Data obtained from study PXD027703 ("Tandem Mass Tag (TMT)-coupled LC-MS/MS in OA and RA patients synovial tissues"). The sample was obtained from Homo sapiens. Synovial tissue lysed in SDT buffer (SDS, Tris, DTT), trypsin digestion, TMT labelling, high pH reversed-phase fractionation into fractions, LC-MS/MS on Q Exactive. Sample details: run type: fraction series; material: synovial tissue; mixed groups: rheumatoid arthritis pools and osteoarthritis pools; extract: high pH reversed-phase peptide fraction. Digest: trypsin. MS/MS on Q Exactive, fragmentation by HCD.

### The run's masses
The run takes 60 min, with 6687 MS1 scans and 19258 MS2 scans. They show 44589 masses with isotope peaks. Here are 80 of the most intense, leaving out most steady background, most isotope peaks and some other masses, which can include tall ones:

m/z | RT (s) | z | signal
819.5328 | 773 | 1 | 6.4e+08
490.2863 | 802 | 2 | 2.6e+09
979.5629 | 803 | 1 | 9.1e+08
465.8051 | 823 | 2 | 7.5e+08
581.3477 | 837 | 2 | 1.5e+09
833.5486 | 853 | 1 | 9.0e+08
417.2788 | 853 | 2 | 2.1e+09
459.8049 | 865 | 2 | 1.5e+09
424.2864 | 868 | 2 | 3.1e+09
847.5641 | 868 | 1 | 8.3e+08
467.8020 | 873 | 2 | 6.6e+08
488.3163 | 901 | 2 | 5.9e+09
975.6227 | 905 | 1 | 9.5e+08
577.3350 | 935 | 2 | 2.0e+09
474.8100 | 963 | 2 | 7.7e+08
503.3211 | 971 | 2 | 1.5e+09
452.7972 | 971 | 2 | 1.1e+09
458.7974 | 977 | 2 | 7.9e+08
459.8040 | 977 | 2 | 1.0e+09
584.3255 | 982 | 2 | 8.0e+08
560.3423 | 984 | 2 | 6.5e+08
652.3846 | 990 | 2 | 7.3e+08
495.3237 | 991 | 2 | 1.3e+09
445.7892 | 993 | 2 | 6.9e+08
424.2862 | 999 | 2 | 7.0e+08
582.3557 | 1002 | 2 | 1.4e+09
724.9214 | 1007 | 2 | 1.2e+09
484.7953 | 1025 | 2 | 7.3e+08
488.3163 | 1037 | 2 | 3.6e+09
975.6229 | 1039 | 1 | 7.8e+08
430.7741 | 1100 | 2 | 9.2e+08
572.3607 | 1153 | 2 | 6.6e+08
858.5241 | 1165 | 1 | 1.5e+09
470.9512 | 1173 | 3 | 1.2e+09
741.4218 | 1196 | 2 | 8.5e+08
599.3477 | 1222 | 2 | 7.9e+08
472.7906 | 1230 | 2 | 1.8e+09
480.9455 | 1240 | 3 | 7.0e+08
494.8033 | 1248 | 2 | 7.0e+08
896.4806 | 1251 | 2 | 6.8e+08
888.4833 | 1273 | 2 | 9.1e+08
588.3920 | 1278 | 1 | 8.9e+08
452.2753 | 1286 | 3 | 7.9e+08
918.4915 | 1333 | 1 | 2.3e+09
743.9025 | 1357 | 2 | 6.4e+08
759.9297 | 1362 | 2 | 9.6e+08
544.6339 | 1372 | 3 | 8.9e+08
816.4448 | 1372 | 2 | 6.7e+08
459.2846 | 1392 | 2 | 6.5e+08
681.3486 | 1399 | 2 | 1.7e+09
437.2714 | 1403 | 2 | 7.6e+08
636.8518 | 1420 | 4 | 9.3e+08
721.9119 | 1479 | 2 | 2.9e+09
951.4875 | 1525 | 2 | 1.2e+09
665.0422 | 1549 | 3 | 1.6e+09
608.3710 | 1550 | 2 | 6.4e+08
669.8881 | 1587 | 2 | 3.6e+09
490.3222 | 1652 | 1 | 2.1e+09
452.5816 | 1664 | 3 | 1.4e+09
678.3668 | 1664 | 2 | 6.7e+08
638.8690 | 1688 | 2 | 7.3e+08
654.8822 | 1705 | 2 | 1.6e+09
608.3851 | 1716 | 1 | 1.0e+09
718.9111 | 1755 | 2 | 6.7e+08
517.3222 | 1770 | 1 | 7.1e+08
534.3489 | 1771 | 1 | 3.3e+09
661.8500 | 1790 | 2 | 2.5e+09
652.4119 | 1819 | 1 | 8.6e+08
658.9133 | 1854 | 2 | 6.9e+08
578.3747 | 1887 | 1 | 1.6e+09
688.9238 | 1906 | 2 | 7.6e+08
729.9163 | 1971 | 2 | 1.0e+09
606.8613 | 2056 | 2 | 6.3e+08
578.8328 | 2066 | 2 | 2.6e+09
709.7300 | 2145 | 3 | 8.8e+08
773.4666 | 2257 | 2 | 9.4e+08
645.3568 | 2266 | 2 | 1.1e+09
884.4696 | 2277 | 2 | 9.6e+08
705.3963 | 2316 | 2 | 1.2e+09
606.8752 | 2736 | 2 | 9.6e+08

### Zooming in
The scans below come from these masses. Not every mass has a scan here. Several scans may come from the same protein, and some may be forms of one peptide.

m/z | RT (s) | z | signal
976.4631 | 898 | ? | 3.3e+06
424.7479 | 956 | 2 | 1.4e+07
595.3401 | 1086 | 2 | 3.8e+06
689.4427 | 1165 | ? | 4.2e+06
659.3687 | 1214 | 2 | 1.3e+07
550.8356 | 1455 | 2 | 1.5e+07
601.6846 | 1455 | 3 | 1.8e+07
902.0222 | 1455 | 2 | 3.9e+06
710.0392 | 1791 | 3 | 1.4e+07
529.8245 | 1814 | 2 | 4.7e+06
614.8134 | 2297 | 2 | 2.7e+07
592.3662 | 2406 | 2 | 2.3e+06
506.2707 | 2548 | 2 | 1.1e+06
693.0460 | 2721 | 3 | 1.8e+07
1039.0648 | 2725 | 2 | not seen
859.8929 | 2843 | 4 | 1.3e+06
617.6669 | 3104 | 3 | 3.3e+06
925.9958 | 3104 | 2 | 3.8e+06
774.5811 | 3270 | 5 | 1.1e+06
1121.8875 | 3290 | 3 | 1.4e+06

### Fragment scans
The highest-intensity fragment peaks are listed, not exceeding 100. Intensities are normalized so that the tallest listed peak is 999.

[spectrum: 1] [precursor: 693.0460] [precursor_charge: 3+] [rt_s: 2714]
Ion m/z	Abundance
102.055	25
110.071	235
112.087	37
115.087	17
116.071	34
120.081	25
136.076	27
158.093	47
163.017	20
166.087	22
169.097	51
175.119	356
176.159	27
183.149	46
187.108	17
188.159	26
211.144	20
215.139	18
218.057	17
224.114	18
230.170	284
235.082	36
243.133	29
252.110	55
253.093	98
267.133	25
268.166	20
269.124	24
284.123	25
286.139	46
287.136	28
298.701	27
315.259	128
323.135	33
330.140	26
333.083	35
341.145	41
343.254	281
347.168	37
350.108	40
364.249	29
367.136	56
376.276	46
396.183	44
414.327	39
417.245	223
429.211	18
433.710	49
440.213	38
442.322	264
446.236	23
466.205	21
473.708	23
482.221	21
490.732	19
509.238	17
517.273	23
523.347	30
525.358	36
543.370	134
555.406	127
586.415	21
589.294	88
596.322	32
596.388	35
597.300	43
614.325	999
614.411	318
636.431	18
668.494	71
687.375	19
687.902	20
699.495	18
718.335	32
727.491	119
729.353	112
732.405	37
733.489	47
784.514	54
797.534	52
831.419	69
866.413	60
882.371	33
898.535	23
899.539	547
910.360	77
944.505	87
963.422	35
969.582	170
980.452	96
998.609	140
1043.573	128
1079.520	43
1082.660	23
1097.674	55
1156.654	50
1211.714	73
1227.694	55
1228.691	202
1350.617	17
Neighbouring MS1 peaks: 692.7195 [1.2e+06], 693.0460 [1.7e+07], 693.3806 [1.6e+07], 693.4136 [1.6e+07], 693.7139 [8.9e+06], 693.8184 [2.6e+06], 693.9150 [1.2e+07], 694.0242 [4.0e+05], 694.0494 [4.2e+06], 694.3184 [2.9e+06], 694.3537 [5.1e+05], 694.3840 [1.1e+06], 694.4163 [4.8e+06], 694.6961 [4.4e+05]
Best candidate: [+229.1629]-LVTAIGDVVNHDPAVGDR (99%)
From: Glycogen phosphorylase, muscle form (PYGM, P11217)
Ion assignments:
175.119: y1
347.168: y3
446.236: y4
517.273: y5
614.325: y6
729.353: y7
866.413: y8
433.710: y8²⁺
980.452: y9
490.732: y9²⁺
1079.520: y10
343.254: b1
442.322: b2
543.370: b3
614.411: b4
727.491: b5
784.514: b6
899.539: b7
998.609: b8
1097.674: b9
1211.714: b10
732.405: b12²⁺
158.093: y1-NH3
330.140: y3-NH3
429.211: y4-NH3
597.300: y6-NH3
963.422: y9-NH3
482.221: y9-NH3²⁺
525.358: b3-H2O
315.259: a1
414.327: a2
586.415: a4
699.495: a5
687.375: parent-NH3³⁺
169.097: internal PA
224.114: internal NH-CO
252.110: internal NH
253.093: internal HD
268.166: internal PAV
284.123: internal DPA
286.139: internal IGD
367.136: internal NHD
440.213: internal PAVGD
466.205: internal VNHD
110.071: imm. H
112.087: imm. R-NH3
230.170: whole tag

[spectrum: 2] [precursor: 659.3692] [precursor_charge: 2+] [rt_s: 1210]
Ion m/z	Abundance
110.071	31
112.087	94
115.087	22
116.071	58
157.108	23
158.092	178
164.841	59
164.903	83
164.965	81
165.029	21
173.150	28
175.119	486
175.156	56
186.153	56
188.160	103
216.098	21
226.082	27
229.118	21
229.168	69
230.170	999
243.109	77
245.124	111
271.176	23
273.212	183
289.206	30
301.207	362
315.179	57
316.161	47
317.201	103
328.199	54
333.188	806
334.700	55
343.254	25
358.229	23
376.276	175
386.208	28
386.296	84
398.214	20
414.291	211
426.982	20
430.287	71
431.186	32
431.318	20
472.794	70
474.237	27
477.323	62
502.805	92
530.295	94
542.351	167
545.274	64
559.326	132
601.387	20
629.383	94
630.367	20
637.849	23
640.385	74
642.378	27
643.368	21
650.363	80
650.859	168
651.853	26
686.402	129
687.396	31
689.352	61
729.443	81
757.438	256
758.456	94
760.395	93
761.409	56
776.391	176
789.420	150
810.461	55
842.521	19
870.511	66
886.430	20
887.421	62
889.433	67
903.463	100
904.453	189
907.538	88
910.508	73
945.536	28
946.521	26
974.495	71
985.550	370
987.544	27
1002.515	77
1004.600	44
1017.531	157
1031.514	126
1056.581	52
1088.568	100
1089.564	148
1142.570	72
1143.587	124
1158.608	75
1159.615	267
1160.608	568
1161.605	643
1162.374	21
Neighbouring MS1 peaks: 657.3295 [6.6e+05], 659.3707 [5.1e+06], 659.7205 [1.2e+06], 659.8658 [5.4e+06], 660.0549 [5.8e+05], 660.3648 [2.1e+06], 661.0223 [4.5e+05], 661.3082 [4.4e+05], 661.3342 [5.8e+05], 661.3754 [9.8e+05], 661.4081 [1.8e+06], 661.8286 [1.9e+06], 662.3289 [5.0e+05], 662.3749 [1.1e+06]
Best candidate: [+229.1629]-ALQSGALDASR (99%)
From: Metalloreductase STEAP4 (STEAP4, Q687X5)
Ion assignments:
175.119: y1
333.188: y3
689.352: y7
776.391: y8
904.453: y9
1017.531: y10
301.207: b1
414.291: b2
542.351: b3
629.383: b4
686.402: b5
757.438: b6
985.550: b8
1056.581: b9
157.108: y1-H2O
158.092: y1-NH3
245.124: y2-NH3
315.179: y3-H2O
316.161: y3-NH3
431.186: y4-NH3
886.430: y9-H2O
887.421: y9-NH3
273.212: a1
386.296: a2
601.387: a4
729.443: a6
650.363: parent-H2O²⁺
650.859: parent-NH3²⁺
216.098: internal QS
229.118: internal LD
112.087: imm. R-NH3
230.170: whole tag

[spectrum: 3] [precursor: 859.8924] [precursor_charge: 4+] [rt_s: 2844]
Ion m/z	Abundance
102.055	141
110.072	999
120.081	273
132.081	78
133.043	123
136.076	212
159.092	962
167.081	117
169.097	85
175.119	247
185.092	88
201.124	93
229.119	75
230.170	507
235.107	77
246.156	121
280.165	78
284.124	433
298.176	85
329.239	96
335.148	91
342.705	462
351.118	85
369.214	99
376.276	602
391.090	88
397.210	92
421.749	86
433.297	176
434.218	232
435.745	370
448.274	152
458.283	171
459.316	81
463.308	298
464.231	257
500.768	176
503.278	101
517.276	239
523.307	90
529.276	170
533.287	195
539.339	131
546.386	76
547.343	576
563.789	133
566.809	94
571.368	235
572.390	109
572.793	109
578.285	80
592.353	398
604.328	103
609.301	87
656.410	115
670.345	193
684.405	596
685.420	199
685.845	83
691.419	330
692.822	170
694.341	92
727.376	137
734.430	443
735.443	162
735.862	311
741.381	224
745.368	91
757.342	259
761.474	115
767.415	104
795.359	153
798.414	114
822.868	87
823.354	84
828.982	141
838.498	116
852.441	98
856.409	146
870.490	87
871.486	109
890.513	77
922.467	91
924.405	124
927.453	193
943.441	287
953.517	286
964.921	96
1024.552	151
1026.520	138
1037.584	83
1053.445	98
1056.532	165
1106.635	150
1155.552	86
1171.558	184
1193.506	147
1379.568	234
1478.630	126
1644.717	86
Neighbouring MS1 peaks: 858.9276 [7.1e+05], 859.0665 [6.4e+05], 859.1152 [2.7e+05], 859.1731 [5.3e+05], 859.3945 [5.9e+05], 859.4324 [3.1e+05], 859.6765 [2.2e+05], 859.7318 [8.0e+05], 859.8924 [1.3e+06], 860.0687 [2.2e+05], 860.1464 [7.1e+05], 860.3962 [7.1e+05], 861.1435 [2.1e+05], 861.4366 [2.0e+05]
Best candidate: [+229.1629]-VEIYHEGSWGTIC[+57.0215]DDSWDLSDAHVVC[+57.0215]R as its M+1 isotope (99%)
From: Scavenger receptor cysteine-rich type 1 protein M130 (CD163, Q86VB7)
Ion assignments:
175.119: y1
335.148: y2
434.218: y3
533.287: y4
670.345: y5
741.381: y6
856.409: y7
943.441: y8
1056.532: y9
1171.558: y10
1053.445: y18²⁺
329.239: b1
458.283: b2
571.368: b3
734.430: b4
871.486: b5
500.768: b6²⁺
529.276: b7²⁺
572.793: b8²⁺
694.341: b10²⁺
563.789: b8-H2O²⁺
735.862: b11-H2O²⁺
391.090: internal C[+57.0215]DD
102.055: imm. E
110.072: imm. H
133.043: imm. C(cam)
136.076: imm. Y
159.092: imm. W
230.170: whole tag

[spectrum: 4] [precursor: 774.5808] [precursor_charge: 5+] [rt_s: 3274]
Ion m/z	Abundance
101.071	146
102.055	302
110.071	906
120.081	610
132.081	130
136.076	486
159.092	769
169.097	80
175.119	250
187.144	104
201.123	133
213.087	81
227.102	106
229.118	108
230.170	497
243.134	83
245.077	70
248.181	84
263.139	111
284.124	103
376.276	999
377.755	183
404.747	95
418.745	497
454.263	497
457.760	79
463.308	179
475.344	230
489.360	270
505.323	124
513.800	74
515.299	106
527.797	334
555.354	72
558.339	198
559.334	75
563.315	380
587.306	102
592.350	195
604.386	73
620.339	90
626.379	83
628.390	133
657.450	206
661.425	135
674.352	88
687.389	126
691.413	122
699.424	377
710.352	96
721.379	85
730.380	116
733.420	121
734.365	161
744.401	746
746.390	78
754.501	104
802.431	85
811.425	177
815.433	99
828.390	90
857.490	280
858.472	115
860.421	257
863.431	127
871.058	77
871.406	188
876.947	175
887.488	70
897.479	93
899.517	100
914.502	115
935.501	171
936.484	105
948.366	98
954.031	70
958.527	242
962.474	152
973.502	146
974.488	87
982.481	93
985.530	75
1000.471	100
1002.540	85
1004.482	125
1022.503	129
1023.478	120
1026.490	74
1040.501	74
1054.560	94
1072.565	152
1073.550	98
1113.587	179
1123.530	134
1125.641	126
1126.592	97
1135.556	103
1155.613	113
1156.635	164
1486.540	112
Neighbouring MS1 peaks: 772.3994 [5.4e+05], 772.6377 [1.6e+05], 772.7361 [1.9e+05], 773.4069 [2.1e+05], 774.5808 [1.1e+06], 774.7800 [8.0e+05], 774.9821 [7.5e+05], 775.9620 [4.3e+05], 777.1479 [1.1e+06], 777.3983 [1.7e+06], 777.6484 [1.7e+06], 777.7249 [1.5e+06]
Best candidate: [+229.1629]-DGLLAHAFAPGTGVGGDSHFDDDELWTLGEGQVVR as its M+1 isotope (90%)
From: 72 kDa type IV collagenase (MMP2, P08253)
Ion assignments:
175.119: y1
558.339: y5
687.389: y6
744.401: y7
857.490: y8
958.527: y9
515.299: b3
628.390: b4
699.424: b5
418.745: b6²⁺
454.263: b7²⁺
527.797: b8²⁺
1125.641: b9
563.315: b9²⁺
871.058: b24³⁺
1004.482: b27³⁺
1126.592: y10-H2O
620.339: y11-H2O²⁺
101.071: imm. Q
102.055: imm. E
110.071: imm. H
120.081: imm. F
159.092: imm. W
230.170: whole tag

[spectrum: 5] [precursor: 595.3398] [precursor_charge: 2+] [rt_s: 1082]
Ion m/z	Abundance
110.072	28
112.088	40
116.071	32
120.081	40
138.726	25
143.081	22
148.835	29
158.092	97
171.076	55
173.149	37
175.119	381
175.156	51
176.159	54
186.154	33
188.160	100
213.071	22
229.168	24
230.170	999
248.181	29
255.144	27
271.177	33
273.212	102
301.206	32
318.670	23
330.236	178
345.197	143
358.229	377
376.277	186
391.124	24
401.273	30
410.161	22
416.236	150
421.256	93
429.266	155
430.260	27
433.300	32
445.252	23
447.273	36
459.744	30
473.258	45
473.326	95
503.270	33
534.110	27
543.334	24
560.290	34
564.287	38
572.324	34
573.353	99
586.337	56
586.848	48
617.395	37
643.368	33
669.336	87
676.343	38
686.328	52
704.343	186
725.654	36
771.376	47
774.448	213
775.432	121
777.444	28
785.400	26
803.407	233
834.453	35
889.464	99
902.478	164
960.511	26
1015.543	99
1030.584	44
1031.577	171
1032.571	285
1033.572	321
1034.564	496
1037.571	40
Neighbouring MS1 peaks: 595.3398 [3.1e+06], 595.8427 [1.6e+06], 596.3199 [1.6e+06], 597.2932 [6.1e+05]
Best candidate: [+229.1629]-ADGSGSVVLR (99%)
From: Prolow-density lipoprotein receptor-related protein 1 (LRP1, Q07954)
Ion assignments:
175.119: y1
774.448: y8
889.464: y9
301.206: b1
416.236: b2
473.258: b3
560.290: b4
704.343: b6
803.407: b7
902.478: b8
1015.543: b9
158.092: y1-NH3
271.177: y2-NH3
686.328: b6-H2O
785.400: b7-H2O
273.212: a1
445.252: a3
676.343: a6
586.337: parent-H2O²⁺
112.088: imm. R-NH3
230.170: whole tag

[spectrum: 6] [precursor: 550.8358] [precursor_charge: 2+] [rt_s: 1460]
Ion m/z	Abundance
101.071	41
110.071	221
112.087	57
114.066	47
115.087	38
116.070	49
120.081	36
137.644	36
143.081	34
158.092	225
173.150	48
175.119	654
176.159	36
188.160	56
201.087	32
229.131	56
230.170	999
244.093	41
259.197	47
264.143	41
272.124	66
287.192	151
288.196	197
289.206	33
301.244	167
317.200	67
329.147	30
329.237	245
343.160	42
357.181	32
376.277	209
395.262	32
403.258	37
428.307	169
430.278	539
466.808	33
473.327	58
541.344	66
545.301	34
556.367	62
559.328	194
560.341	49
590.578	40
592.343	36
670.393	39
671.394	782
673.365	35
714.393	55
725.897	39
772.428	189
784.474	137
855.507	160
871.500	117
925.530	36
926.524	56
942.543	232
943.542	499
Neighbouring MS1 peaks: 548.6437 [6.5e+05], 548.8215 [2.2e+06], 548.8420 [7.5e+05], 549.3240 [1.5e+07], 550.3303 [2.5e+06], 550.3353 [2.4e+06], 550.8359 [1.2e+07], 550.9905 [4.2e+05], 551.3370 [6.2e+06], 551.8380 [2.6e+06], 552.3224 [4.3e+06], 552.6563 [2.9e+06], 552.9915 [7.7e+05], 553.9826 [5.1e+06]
Best candidate: [+229.1629]-VVQDLAAR (99%)
From: Laminin subunit beta-2 (LAMB2, P55268)
Ion assignments:
175.119: y1
430.278: y4
545.301: y5
673.365: y6
772.428: y7
329.237: b1
428.307: b2
556.367: b3
671.394: b4
784.474: b5
855.507: b6
158.092: y1-NH3
229.131: y2-NH3
301.244: a1
115.087: internal AA-CO
143.081: internal AA
244.093: internal QD
343.160: internal VQD
101.071: imm. Q
112.087: imm. R-NH3
230.170: whole tag

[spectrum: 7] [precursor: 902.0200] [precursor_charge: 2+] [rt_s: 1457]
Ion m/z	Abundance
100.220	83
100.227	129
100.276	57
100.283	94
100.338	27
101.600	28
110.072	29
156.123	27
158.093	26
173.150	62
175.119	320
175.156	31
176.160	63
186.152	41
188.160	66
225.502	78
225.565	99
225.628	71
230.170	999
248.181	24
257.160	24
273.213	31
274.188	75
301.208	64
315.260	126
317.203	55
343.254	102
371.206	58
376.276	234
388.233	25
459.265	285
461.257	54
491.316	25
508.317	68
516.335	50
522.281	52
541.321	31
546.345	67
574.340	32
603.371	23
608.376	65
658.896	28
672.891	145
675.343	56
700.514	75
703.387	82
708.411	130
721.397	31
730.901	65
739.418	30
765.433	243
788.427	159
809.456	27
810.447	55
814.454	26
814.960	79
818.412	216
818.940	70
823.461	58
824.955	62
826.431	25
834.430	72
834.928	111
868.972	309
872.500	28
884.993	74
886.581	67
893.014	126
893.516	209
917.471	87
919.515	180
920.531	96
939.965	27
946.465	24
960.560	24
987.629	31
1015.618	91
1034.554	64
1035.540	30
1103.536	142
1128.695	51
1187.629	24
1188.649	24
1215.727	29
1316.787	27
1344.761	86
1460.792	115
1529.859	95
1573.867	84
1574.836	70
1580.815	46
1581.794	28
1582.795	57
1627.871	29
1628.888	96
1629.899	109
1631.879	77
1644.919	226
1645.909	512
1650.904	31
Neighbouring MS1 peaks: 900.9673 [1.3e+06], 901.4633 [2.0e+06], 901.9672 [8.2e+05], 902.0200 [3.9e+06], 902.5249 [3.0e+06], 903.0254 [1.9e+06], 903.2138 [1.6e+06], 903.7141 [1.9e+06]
Best candidate: [+229.1629]-IK[+229.1629]GEELSEANVR (99%)
From: Dynactin subunit 1 (DCTN1, Q14203)
Ion assignments:
175.119: y1
274.188: y2
388.233: y3
459.265: y4
675.343: y6
788.427: y7
917.471: y8
1103.536: y10
1460.792: y11
730.901: y11²⁺
343.254: b1
700.514: b2
886.581: b4
1015.618: b5
1128.695: b6
1215.727: b7
608.376: b7²⁺
1344.761: b8
672.891: b8²⁺
708.411: b9²⁺
1529.859: b10
765.433: b10²⁺
814.960: b11²⁺
158.093: y1-NH3
257.160: y2-NH3
371.206: y3-NH3
315.260: a1
987.629: a5
1316.787: a8
893.014: parent-H2O²⁺
893.516: parent-NH3²⁺
230.170: whole tag

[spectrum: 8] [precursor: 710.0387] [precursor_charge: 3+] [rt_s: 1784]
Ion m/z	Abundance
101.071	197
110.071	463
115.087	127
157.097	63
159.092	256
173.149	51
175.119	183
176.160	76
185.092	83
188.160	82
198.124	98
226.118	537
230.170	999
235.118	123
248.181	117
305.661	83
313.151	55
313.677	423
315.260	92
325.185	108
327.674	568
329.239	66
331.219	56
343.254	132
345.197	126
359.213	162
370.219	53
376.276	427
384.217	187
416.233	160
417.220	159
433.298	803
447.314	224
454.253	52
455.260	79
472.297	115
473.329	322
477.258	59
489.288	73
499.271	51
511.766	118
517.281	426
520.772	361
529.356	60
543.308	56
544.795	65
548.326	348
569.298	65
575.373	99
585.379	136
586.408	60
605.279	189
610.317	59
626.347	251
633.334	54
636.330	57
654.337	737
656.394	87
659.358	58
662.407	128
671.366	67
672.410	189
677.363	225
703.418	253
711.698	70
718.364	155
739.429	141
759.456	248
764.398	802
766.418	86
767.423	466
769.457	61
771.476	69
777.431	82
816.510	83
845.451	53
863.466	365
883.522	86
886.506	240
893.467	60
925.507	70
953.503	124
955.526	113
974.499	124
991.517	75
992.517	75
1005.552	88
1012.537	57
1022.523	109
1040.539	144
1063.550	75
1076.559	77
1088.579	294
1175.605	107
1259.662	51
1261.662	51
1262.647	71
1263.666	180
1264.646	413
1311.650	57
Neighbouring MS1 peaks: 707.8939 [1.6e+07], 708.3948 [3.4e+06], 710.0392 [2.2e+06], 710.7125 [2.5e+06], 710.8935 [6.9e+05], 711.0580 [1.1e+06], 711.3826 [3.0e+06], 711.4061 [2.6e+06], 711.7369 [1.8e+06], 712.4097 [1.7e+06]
Best candidate: [+229.1629]-GETHLWSPQVSEDGK[+229.1629] (99%)
From: PDZ and LIM domain protein 3 (PDLIM3, Q53GG5)
Ion assignments:
376.276: y1
433.298: y2
548.326: y3
677.363: y4
764.398: y5
863.466: y6
991.517: y7
1088.579: y8
544.795: y8²⁺
1175.605: y9
416.233: b2
517.281: b3
654.337: b4
327.674: b4²⁺
767.423: b5
384.217: b5²⁺
953.503: b6
477.258: b6²⁺
1040.539: b7
520.772: b7²⁺
569.298: b8²⁺
633.334: b9²⁺
659.358: y4-H2O
845.451: y6-H2O
974.499: y7-NH3
499.271: b3-H2O
636.330: b4-H2O
1022.523: b7-H2O
511.766: b7-H2O²⁺
489.288: a3
626.347: a4
739.429: a5
925.507: a6
1012.537: a7
157.097: internal SP-CO
185.092: internal SP
198.124: internal PQ-CO
226.118: internal PQ
313.151: internal SPQ
325.185: internal PQV
101.071: imm. Q
110.071: imm. H
159.092: imm. W
230.170: whole tag
992.517: y7+i

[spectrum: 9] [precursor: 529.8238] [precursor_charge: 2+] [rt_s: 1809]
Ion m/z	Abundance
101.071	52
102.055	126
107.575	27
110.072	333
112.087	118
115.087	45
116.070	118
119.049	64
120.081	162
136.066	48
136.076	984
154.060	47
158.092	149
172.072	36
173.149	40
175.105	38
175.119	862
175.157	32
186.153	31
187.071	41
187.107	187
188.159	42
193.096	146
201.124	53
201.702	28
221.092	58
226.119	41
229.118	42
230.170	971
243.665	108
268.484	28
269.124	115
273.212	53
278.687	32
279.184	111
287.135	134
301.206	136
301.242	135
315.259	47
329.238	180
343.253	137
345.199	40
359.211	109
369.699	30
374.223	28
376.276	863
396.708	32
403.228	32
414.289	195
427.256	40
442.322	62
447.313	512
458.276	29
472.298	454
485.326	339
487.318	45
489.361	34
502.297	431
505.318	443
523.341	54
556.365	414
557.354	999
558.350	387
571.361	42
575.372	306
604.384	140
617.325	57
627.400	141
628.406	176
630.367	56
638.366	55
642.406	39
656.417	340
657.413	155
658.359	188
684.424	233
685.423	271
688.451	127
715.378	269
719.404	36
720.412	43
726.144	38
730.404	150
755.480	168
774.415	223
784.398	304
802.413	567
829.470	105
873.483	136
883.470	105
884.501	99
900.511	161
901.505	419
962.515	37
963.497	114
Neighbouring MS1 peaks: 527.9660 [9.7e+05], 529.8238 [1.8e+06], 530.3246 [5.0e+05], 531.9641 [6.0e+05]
Best candidate: [+229.1629]-VLDVVER (99%)
From: Laminin subunit beta-2 (LAMB2, P55268) (or a close relative)
Ion assignments:
175.119: y1
403.228: y3
502.297: y4
617.325: y5
730.404: y6
329.238: b1
442.322: b2
557.354: b3
656.417: b4
755.480: b5
158.092: y1-NH3
287.135: y2-NH3
301.242: a1
427.256: internal LDVV
102.055: imm. E
112.087: imm. R-NH3
230.170: whole tag

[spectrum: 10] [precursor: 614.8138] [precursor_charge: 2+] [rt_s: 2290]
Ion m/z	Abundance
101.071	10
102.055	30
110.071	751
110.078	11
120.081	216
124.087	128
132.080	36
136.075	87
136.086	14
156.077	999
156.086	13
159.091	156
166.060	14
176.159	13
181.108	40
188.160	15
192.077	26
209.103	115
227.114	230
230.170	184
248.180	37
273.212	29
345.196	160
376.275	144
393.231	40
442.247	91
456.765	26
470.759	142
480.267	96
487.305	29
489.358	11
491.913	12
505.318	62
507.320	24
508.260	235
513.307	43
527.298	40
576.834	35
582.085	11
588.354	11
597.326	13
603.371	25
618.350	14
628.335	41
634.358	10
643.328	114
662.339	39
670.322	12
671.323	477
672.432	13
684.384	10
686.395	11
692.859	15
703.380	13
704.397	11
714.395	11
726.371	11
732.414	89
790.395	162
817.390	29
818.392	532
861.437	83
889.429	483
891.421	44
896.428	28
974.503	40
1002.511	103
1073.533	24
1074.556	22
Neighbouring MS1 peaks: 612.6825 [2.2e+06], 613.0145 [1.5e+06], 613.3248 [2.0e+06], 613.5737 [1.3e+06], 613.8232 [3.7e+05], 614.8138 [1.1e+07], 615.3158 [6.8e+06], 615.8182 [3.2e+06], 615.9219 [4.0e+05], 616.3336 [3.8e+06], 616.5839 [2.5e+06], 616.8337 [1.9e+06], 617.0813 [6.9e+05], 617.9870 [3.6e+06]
Best candidate: [+229.1629]-DYYFALAH (99%)
From: Glycogen phosphorylase, muscle form (PYGM, P11217) (or a close relative)
Ion assignments:
156.077: y1
227.114: y2
345.196: b1
508.260: b2
671.323: b3
818.392: b4
889.429: b5
1002.511: b6
209.103: y2-H2O
480.267: a2
643.328: a3
790.395: a4
861.437: a5
110.071: imm. H
120.081: imm. F
136.075: imm. Y
230.170: whole tag

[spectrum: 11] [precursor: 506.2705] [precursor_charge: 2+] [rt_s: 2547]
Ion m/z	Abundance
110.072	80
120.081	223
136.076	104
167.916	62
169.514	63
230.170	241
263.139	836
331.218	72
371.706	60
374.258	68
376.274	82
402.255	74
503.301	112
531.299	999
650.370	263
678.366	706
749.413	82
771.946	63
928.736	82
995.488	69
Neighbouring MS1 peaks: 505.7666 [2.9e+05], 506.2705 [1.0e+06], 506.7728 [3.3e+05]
Best candidate: [+229.1629]-TAEFAPF (95%)
From: Peripheral plasma membrane protein CASK (CASK, O14936)
Ion assignments:
263.139: y2
331.218: b1
402.255: b2
531.299: b3
678.366: b4
374.258: a2
503.301: a3
650.370: a4
120.081: imm. F
230.170: whole tag

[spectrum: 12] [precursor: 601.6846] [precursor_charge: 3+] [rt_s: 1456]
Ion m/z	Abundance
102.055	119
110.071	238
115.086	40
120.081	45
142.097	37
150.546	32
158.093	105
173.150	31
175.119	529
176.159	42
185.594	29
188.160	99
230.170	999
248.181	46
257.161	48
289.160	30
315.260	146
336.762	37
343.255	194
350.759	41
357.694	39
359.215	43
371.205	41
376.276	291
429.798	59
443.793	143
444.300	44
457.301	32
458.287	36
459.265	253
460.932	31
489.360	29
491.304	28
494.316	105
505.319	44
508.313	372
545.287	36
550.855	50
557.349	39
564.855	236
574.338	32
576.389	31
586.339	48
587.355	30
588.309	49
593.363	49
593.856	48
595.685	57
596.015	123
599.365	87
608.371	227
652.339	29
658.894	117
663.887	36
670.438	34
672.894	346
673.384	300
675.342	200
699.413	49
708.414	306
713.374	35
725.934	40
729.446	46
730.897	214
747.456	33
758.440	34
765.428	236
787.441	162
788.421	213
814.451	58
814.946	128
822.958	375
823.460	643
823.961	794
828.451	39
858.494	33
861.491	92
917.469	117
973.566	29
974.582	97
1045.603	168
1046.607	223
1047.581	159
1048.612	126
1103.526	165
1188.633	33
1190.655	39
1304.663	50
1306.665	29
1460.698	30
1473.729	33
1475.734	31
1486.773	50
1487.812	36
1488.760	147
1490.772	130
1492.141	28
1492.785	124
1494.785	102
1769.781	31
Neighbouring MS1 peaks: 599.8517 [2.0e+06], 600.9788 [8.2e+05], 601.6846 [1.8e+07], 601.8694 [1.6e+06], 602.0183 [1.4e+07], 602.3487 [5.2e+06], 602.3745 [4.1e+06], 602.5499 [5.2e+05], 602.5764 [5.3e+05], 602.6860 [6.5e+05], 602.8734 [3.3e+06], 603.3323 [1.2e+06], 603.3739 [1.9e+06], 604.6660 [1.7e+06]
The same neutral mass as scan 7, in a different charge state and at about the same time. Shared peaks include scan 7's b10²⁺, y1, y4, y6, y7, y8, y10 and y11²⁺.
Best candidate: [+229.1629]-IK[+229.1629]GEELSEANVR (99%)
From: Dynactin subunit 1 (DCTN1, Q14203)
Ion assignments:
175.119: y1
459.265: y4
588.309: y5
675.342: y6
788.421: y7
917.469: y8
1103.526: y10
730.897: y11²⁺
343.255: b1
350.759: b2²⁺
443.793: b4²⁺
508.313: b5²⁺
564.855: b6²⁺
608.371: b7²⁺
672.894: b8²⁺
708.414: b9²⁺
765.428: b10²⁺
158.093: y1-NH3
257.161: y2-NH3
371.205: y3-NH3
599.365: b7-H2O²⁺
663.887: b8-H2O²⁺
699.413: b9-H2O²⁺
315.260: a1
595.685: parent-H2O³⁺
596.015: parent-NH3³⁺
102.055: imm. E
230.170: whole tag

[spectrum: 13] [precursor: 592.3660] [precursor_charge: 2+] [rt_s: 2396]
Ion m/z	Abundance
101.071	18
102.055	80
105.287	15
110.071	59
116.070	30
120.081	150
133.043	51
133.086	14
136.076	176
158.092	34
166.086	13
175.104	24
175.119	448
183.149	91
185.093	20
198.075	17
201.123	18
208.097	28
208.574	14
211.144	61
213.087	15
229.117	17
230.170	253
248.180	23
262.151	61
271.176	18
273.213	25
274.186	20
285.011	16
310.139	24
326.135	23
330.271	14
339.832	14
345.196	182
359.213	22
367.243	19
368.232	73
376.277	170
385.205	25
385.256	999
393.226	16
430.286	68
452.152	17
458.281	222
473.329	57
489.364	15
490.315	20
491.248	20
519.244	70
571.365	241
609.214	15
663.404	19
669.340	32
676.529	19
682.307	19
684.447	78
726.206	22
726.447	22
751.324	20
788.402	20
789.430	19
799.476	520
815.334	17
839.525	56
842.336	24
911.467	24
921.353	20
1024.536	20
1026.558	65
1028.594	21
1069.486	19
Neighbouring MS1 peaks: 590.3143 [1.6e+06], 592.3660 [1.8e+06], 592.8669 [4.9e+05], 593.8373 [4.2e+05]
Best candidate: [+229.1629]-DILIDPIR (98%)
From: ATP-dependent RNA helicase DDX42 (DDX42, Q86XP3)
Ion assignments:
175.119: y1
385.256: y3
726.447: y6
345.196: b1
458.281: b2
571.365: b3
684.447: b4
799.476: b5
158.092: y1-NH3
271.176: y2-NH3
367.243: y3-H2O
368.232: y3-NH3
430.286: a2
183.149: internal PI-CO
185.093: internal DP-CO
201.123: internal ID-CO
211.144: internal PI
213.087: internal DP
229.117: internal ID
230.170: whole tag

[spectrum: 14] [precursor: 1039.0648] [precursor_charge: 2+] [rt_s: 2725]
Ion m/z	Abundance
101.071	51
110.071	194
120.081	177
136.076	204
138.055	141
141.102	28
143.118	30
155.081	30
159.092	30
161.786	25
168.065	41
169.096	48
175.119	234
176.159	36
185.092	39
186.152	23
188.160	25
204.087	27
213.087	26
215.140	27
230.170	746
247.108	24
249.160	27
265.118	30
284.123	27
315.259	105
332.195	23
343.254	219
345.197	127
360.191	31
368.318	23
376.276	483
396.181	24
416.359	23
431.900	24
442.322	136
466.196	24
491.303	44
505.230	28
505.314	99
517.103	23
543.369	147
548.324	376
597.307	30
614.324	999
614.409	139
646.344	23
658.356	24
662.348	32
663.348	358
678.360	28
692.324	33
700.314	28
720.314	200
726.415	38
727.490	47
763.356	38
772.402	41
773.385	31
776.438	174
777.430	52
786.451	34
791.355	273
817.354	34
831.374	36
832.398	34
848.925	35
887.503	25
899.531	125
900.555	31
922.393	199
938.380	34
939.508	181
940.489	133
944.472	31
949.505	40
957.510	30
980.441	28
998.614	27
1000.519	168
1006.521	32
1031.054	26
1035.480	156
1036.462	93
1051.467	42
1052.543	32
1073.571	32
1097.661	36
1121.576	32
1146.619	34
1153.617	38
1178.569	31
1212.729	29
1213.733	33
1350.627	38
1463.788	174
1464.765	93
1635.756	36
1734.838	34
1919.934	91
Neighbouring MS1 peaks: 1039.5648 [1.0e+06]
The same neutral mass as scan 1, in a different charge state and at about the same time. Recurring here: scan 1's b4, b5, b7, b8, b9, y1, y6 and y9.
Best candidate: [+229.1629]-LVTAIGDVVNHDPAVGDR (99%)
From: Glycogen phosphorylase, muscle form (PYGM, P11217)
Ion assignments:
175.119: y1
614.324: y6
980.441: y9
1178.569: y11
1350.627: y13
343.254: b1
442.322: b2
543.369: b3
614.409: b4
727.490: b5
899.531: b7
998.614: b8
1097.661: b9
1463.788: b12
597.307: y6-NH3
315.259: a1
284.123: internal DPA
110.071: imm. H
230.170: whole tag

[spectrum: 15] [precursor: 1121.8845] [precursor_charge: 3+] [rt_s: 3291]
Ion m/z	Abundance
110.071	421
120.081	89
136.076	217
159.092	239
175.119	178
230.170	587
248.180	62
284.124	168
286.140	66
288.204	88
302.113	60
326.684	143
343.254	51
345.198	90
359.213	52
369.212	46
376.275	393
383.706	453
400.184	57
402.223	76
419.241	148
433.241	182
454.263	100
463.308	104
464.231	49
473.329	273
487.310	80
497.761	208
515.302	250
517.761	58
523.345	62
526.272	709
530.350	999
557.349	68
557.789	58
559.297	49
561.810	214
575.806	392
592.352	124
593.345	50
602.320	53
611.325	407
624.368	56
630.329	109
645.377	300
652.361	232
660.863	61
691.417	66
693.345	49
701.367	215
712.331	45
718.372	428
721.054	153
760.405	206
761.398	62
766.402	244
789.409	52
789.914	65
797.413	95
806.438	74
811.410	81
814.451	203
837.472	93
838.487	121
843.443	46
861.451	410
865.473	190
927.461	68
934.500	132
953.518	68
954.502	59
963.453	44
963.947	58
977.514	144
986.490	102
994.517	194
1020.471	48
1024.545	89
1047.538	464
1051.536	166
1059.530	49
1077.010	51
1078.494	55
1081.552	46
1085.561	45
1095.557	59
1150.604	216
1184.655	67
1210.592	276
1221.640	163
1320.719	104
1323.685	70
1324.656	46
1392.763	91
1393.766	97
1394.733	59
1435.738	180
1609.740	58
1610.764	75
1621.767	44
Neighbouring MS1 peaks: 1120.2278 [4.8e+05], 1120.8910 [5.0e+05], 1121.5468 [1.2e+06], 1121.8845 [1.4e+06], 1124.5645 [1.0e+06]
Best candidate: [+229.1629]-DGIHNVEGVAVDWMGDN[+0.9840]LYWTDDGPK[+229.1629] as its M+1 isotope (75%); or [+229.1629]-DGIHNVEGVAVDWMGDNLYWTDDGPK[+229.1629] as its M+2 isotope (15%)
Either deamidation, or the instrument picked a heavier isotope.
From: Prolow-density lipoprotein receptor-related protein 1 (LRP1, Q07954)
Ion assignments (first sequence):
376.275: y1
473.329: y2
530.350: y3
645.377: y4
760.405: y5
861.451: y6
1047.538: y7
1210.592: y8
1323.685: y9
1610.764: y12
345.198: b1
402.223: b2
515.302: b3
652.361: b4
326.684: b4²⁺
766.402: b5
383.706: b5²⁺
865.473: b6
433.241: b6²⁺
994.517: b7
497.761: b7²⁺
1051.536: b8
526.272: b8²⁺
1150.604: b9
575.806: b9²⁺
1221.640: b10
611.325: b10²⁺
1320.719: b11
660.863: b11²⁺
1435.738: b12
718.372: b12²⁺
811.410: b13²⁺
1020.471: b17²⁺
1077.010: b18²⁺
843.443: y6-H2O
517.761: b8-NH3²⁺
602.320: b10-H2O²⁺
487.310: a3
624.368: a4
286.140: internal VEG
302.113: internal DW
400.184: internal NVEG
110.071: imm. H
136.076: imm. Y
159.092: imm. W
230.170: whole tag

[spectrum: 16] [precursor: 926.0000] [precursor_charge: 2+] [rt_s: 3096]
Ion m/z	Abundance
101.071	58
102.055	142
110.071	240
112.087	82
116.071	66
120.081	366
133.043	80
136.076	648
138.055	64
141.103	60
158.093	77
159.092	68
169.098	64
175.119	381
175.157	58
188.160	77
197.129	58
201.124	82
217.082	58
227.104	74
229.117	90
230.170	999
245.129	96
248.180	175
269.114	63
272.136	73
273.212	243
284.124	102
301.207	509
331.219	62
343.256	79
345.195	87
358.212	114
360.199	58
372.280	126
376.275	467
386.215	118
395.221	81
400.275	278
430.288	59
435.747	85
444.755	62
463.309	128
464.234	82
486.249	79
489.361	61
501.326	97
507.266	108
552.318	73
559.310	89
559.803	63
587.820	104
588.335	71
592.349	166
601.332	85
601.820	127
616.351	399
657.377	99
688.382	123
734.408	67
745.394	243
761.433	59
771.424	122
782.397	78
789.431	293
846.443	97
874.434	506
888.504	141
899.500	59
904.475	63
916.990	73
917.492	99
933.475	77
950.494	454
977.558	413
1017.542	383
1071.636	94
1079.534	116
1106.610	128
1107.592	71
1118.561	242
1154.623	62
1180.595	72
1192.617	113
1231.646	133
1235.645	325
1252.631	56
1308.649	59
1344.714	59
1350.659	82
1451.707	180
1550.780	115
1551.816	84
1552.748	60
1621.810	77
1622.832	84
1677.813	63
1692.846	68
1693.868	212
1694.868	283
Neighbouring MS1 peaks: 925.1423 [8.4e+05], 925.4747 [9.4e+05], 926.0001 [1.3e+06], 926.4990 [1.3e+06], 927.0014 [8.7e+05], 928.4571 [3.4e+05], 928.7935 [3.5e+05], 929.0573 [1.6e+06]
Best candidate: [+229.1629]-AVTDEEPFLIFANR (99%)
From: Prolow-density lipoprotein receptor-related protein 1 (LRP1, Q07954)
Ion assignments:
175.119: y1
360.199: y3
507.266: y4
977.558: y8
1106.610: y9
1235.645: y10
1350.659: y11
1451.707: y12
1550.780: y13
301.207: b1
400.275: b2
501.326: b3
616.351: b4
745.394: b5
874.434: b6
1118.561: b8
1231.646: b9
1344.714: b10
158.093: y1-NH3
272.136: y2-NH3
273.212: a1
372.280: a2
846.443: a6
916.990: parent-H2O²⁺
917.492: parent-NH3²⁺
358.212: internal PFL
102.055: imm. E
112.087: imm. R-NH3
120.081: imm. F
230.170: whole tag
Likely interfering peptide: [+229.1629]-TVSGNTVEYALTDLEPATEYTLR/3 at m/z 924.81, with b2 430.288, y4 552.318, b5 688.382, b6 789.431, b7 888.504, y8 950.494, b8 1017.542, y9 1079.534, y10 1192.617

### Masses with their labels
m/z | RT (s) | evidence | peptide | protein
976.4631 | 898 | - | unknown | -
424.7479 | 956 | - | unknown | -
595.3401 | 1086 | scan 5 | [+229.1629]-ADGSGSVVLR | LRP1
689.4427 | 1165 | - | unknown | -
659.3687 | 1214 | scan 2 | [+229.1629]-ALQSGALDASR | STEAP4
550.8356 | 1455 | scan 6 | [+229.1629]-VVQDLAAR | LAMB2
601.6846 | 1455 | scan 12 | [+229.1629]-IK[+229.1629]GEELSEANVR | DCTN1
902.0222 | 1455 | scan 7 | [+229.1629]-IK[+229.1629]GEELSEANVR | DCTN1
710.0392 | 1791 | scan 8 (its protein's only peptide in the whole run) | [+229.1629]-GETHLWSPQVSEDGK[+229.1629] | PDLIM3 (rests on one peptide)
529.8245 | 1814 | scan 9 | [+229.1629]-VLDVVER | LAMB2 (or a close relative)
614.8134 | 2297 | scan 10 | [+229.1629]-DYYFALAH | PYGM (or a close relative)
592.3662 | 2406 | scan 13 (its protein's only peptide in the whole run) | [+229.1629]-DILIDPIR | DDX42 (rests on one peptide)
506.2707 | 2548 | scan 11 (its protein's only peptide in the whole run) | [+229.1629]-TAEFAPF | CASK (rests on one peptide)
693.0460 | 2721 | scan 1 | [+229.1629]-LVTAIGDVVNHDPAVGDR | PYGM
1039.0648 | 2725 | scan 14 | [+229.1629]-LVTAIGDVVNHDPAVGDR | PYGM
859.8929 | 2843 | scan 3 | [+229.1629]-VEIYHEGSWGTIC[+57.0215]DDSWDLSDAHVVC[+57.0215]R as its M+1 isotope | CD163
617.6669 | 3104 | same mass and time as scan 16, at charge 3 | [+229.1629]-AVTDEEPFLIFANR | LRP1
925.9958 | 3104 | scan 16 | [+229.1629]-AVTDEEPFLIFANR | LRP1
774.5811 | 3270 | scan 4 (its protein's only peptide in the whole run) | [+229.1629]-DGLLAHAFAPGTGVGGDSHFDDDELWTLGEGQVVR as its M+1 isotope | MMP2 (rests on one peptide)
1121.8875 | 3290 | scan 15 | [+229.1629]-DGIHNVEGVAVDWMGDN[+0.9840]LYWTDDGPK[+229.1629] as its M+1 isotope (uncertain) | LRP1

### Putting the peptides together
- Scans 1, 10 and 14: 2 peptides of Glycogen phosphorylase, muscle form (PYGM, P11217). These scans cover residues 51-58 and 623-640 of its 842 residues. 1 of the peptides could also come from a close relative.
- Scans 5, 15 and 16: 3 peptides of Prolow-density lipoprotein receptor-related protein 1 (LRP1, Q07954). These scans cover residues 599-624, 1815-1824 and 3023-3036 of its 4544 residues.
- Scans 6 and 9: 2 peptides of Laminin subunit beta-2 (LAMB2, P55268). These scans cover residues 578-584 and 1200-1207 of its 1798 residues. 1 of the peptides could also come from a close relative.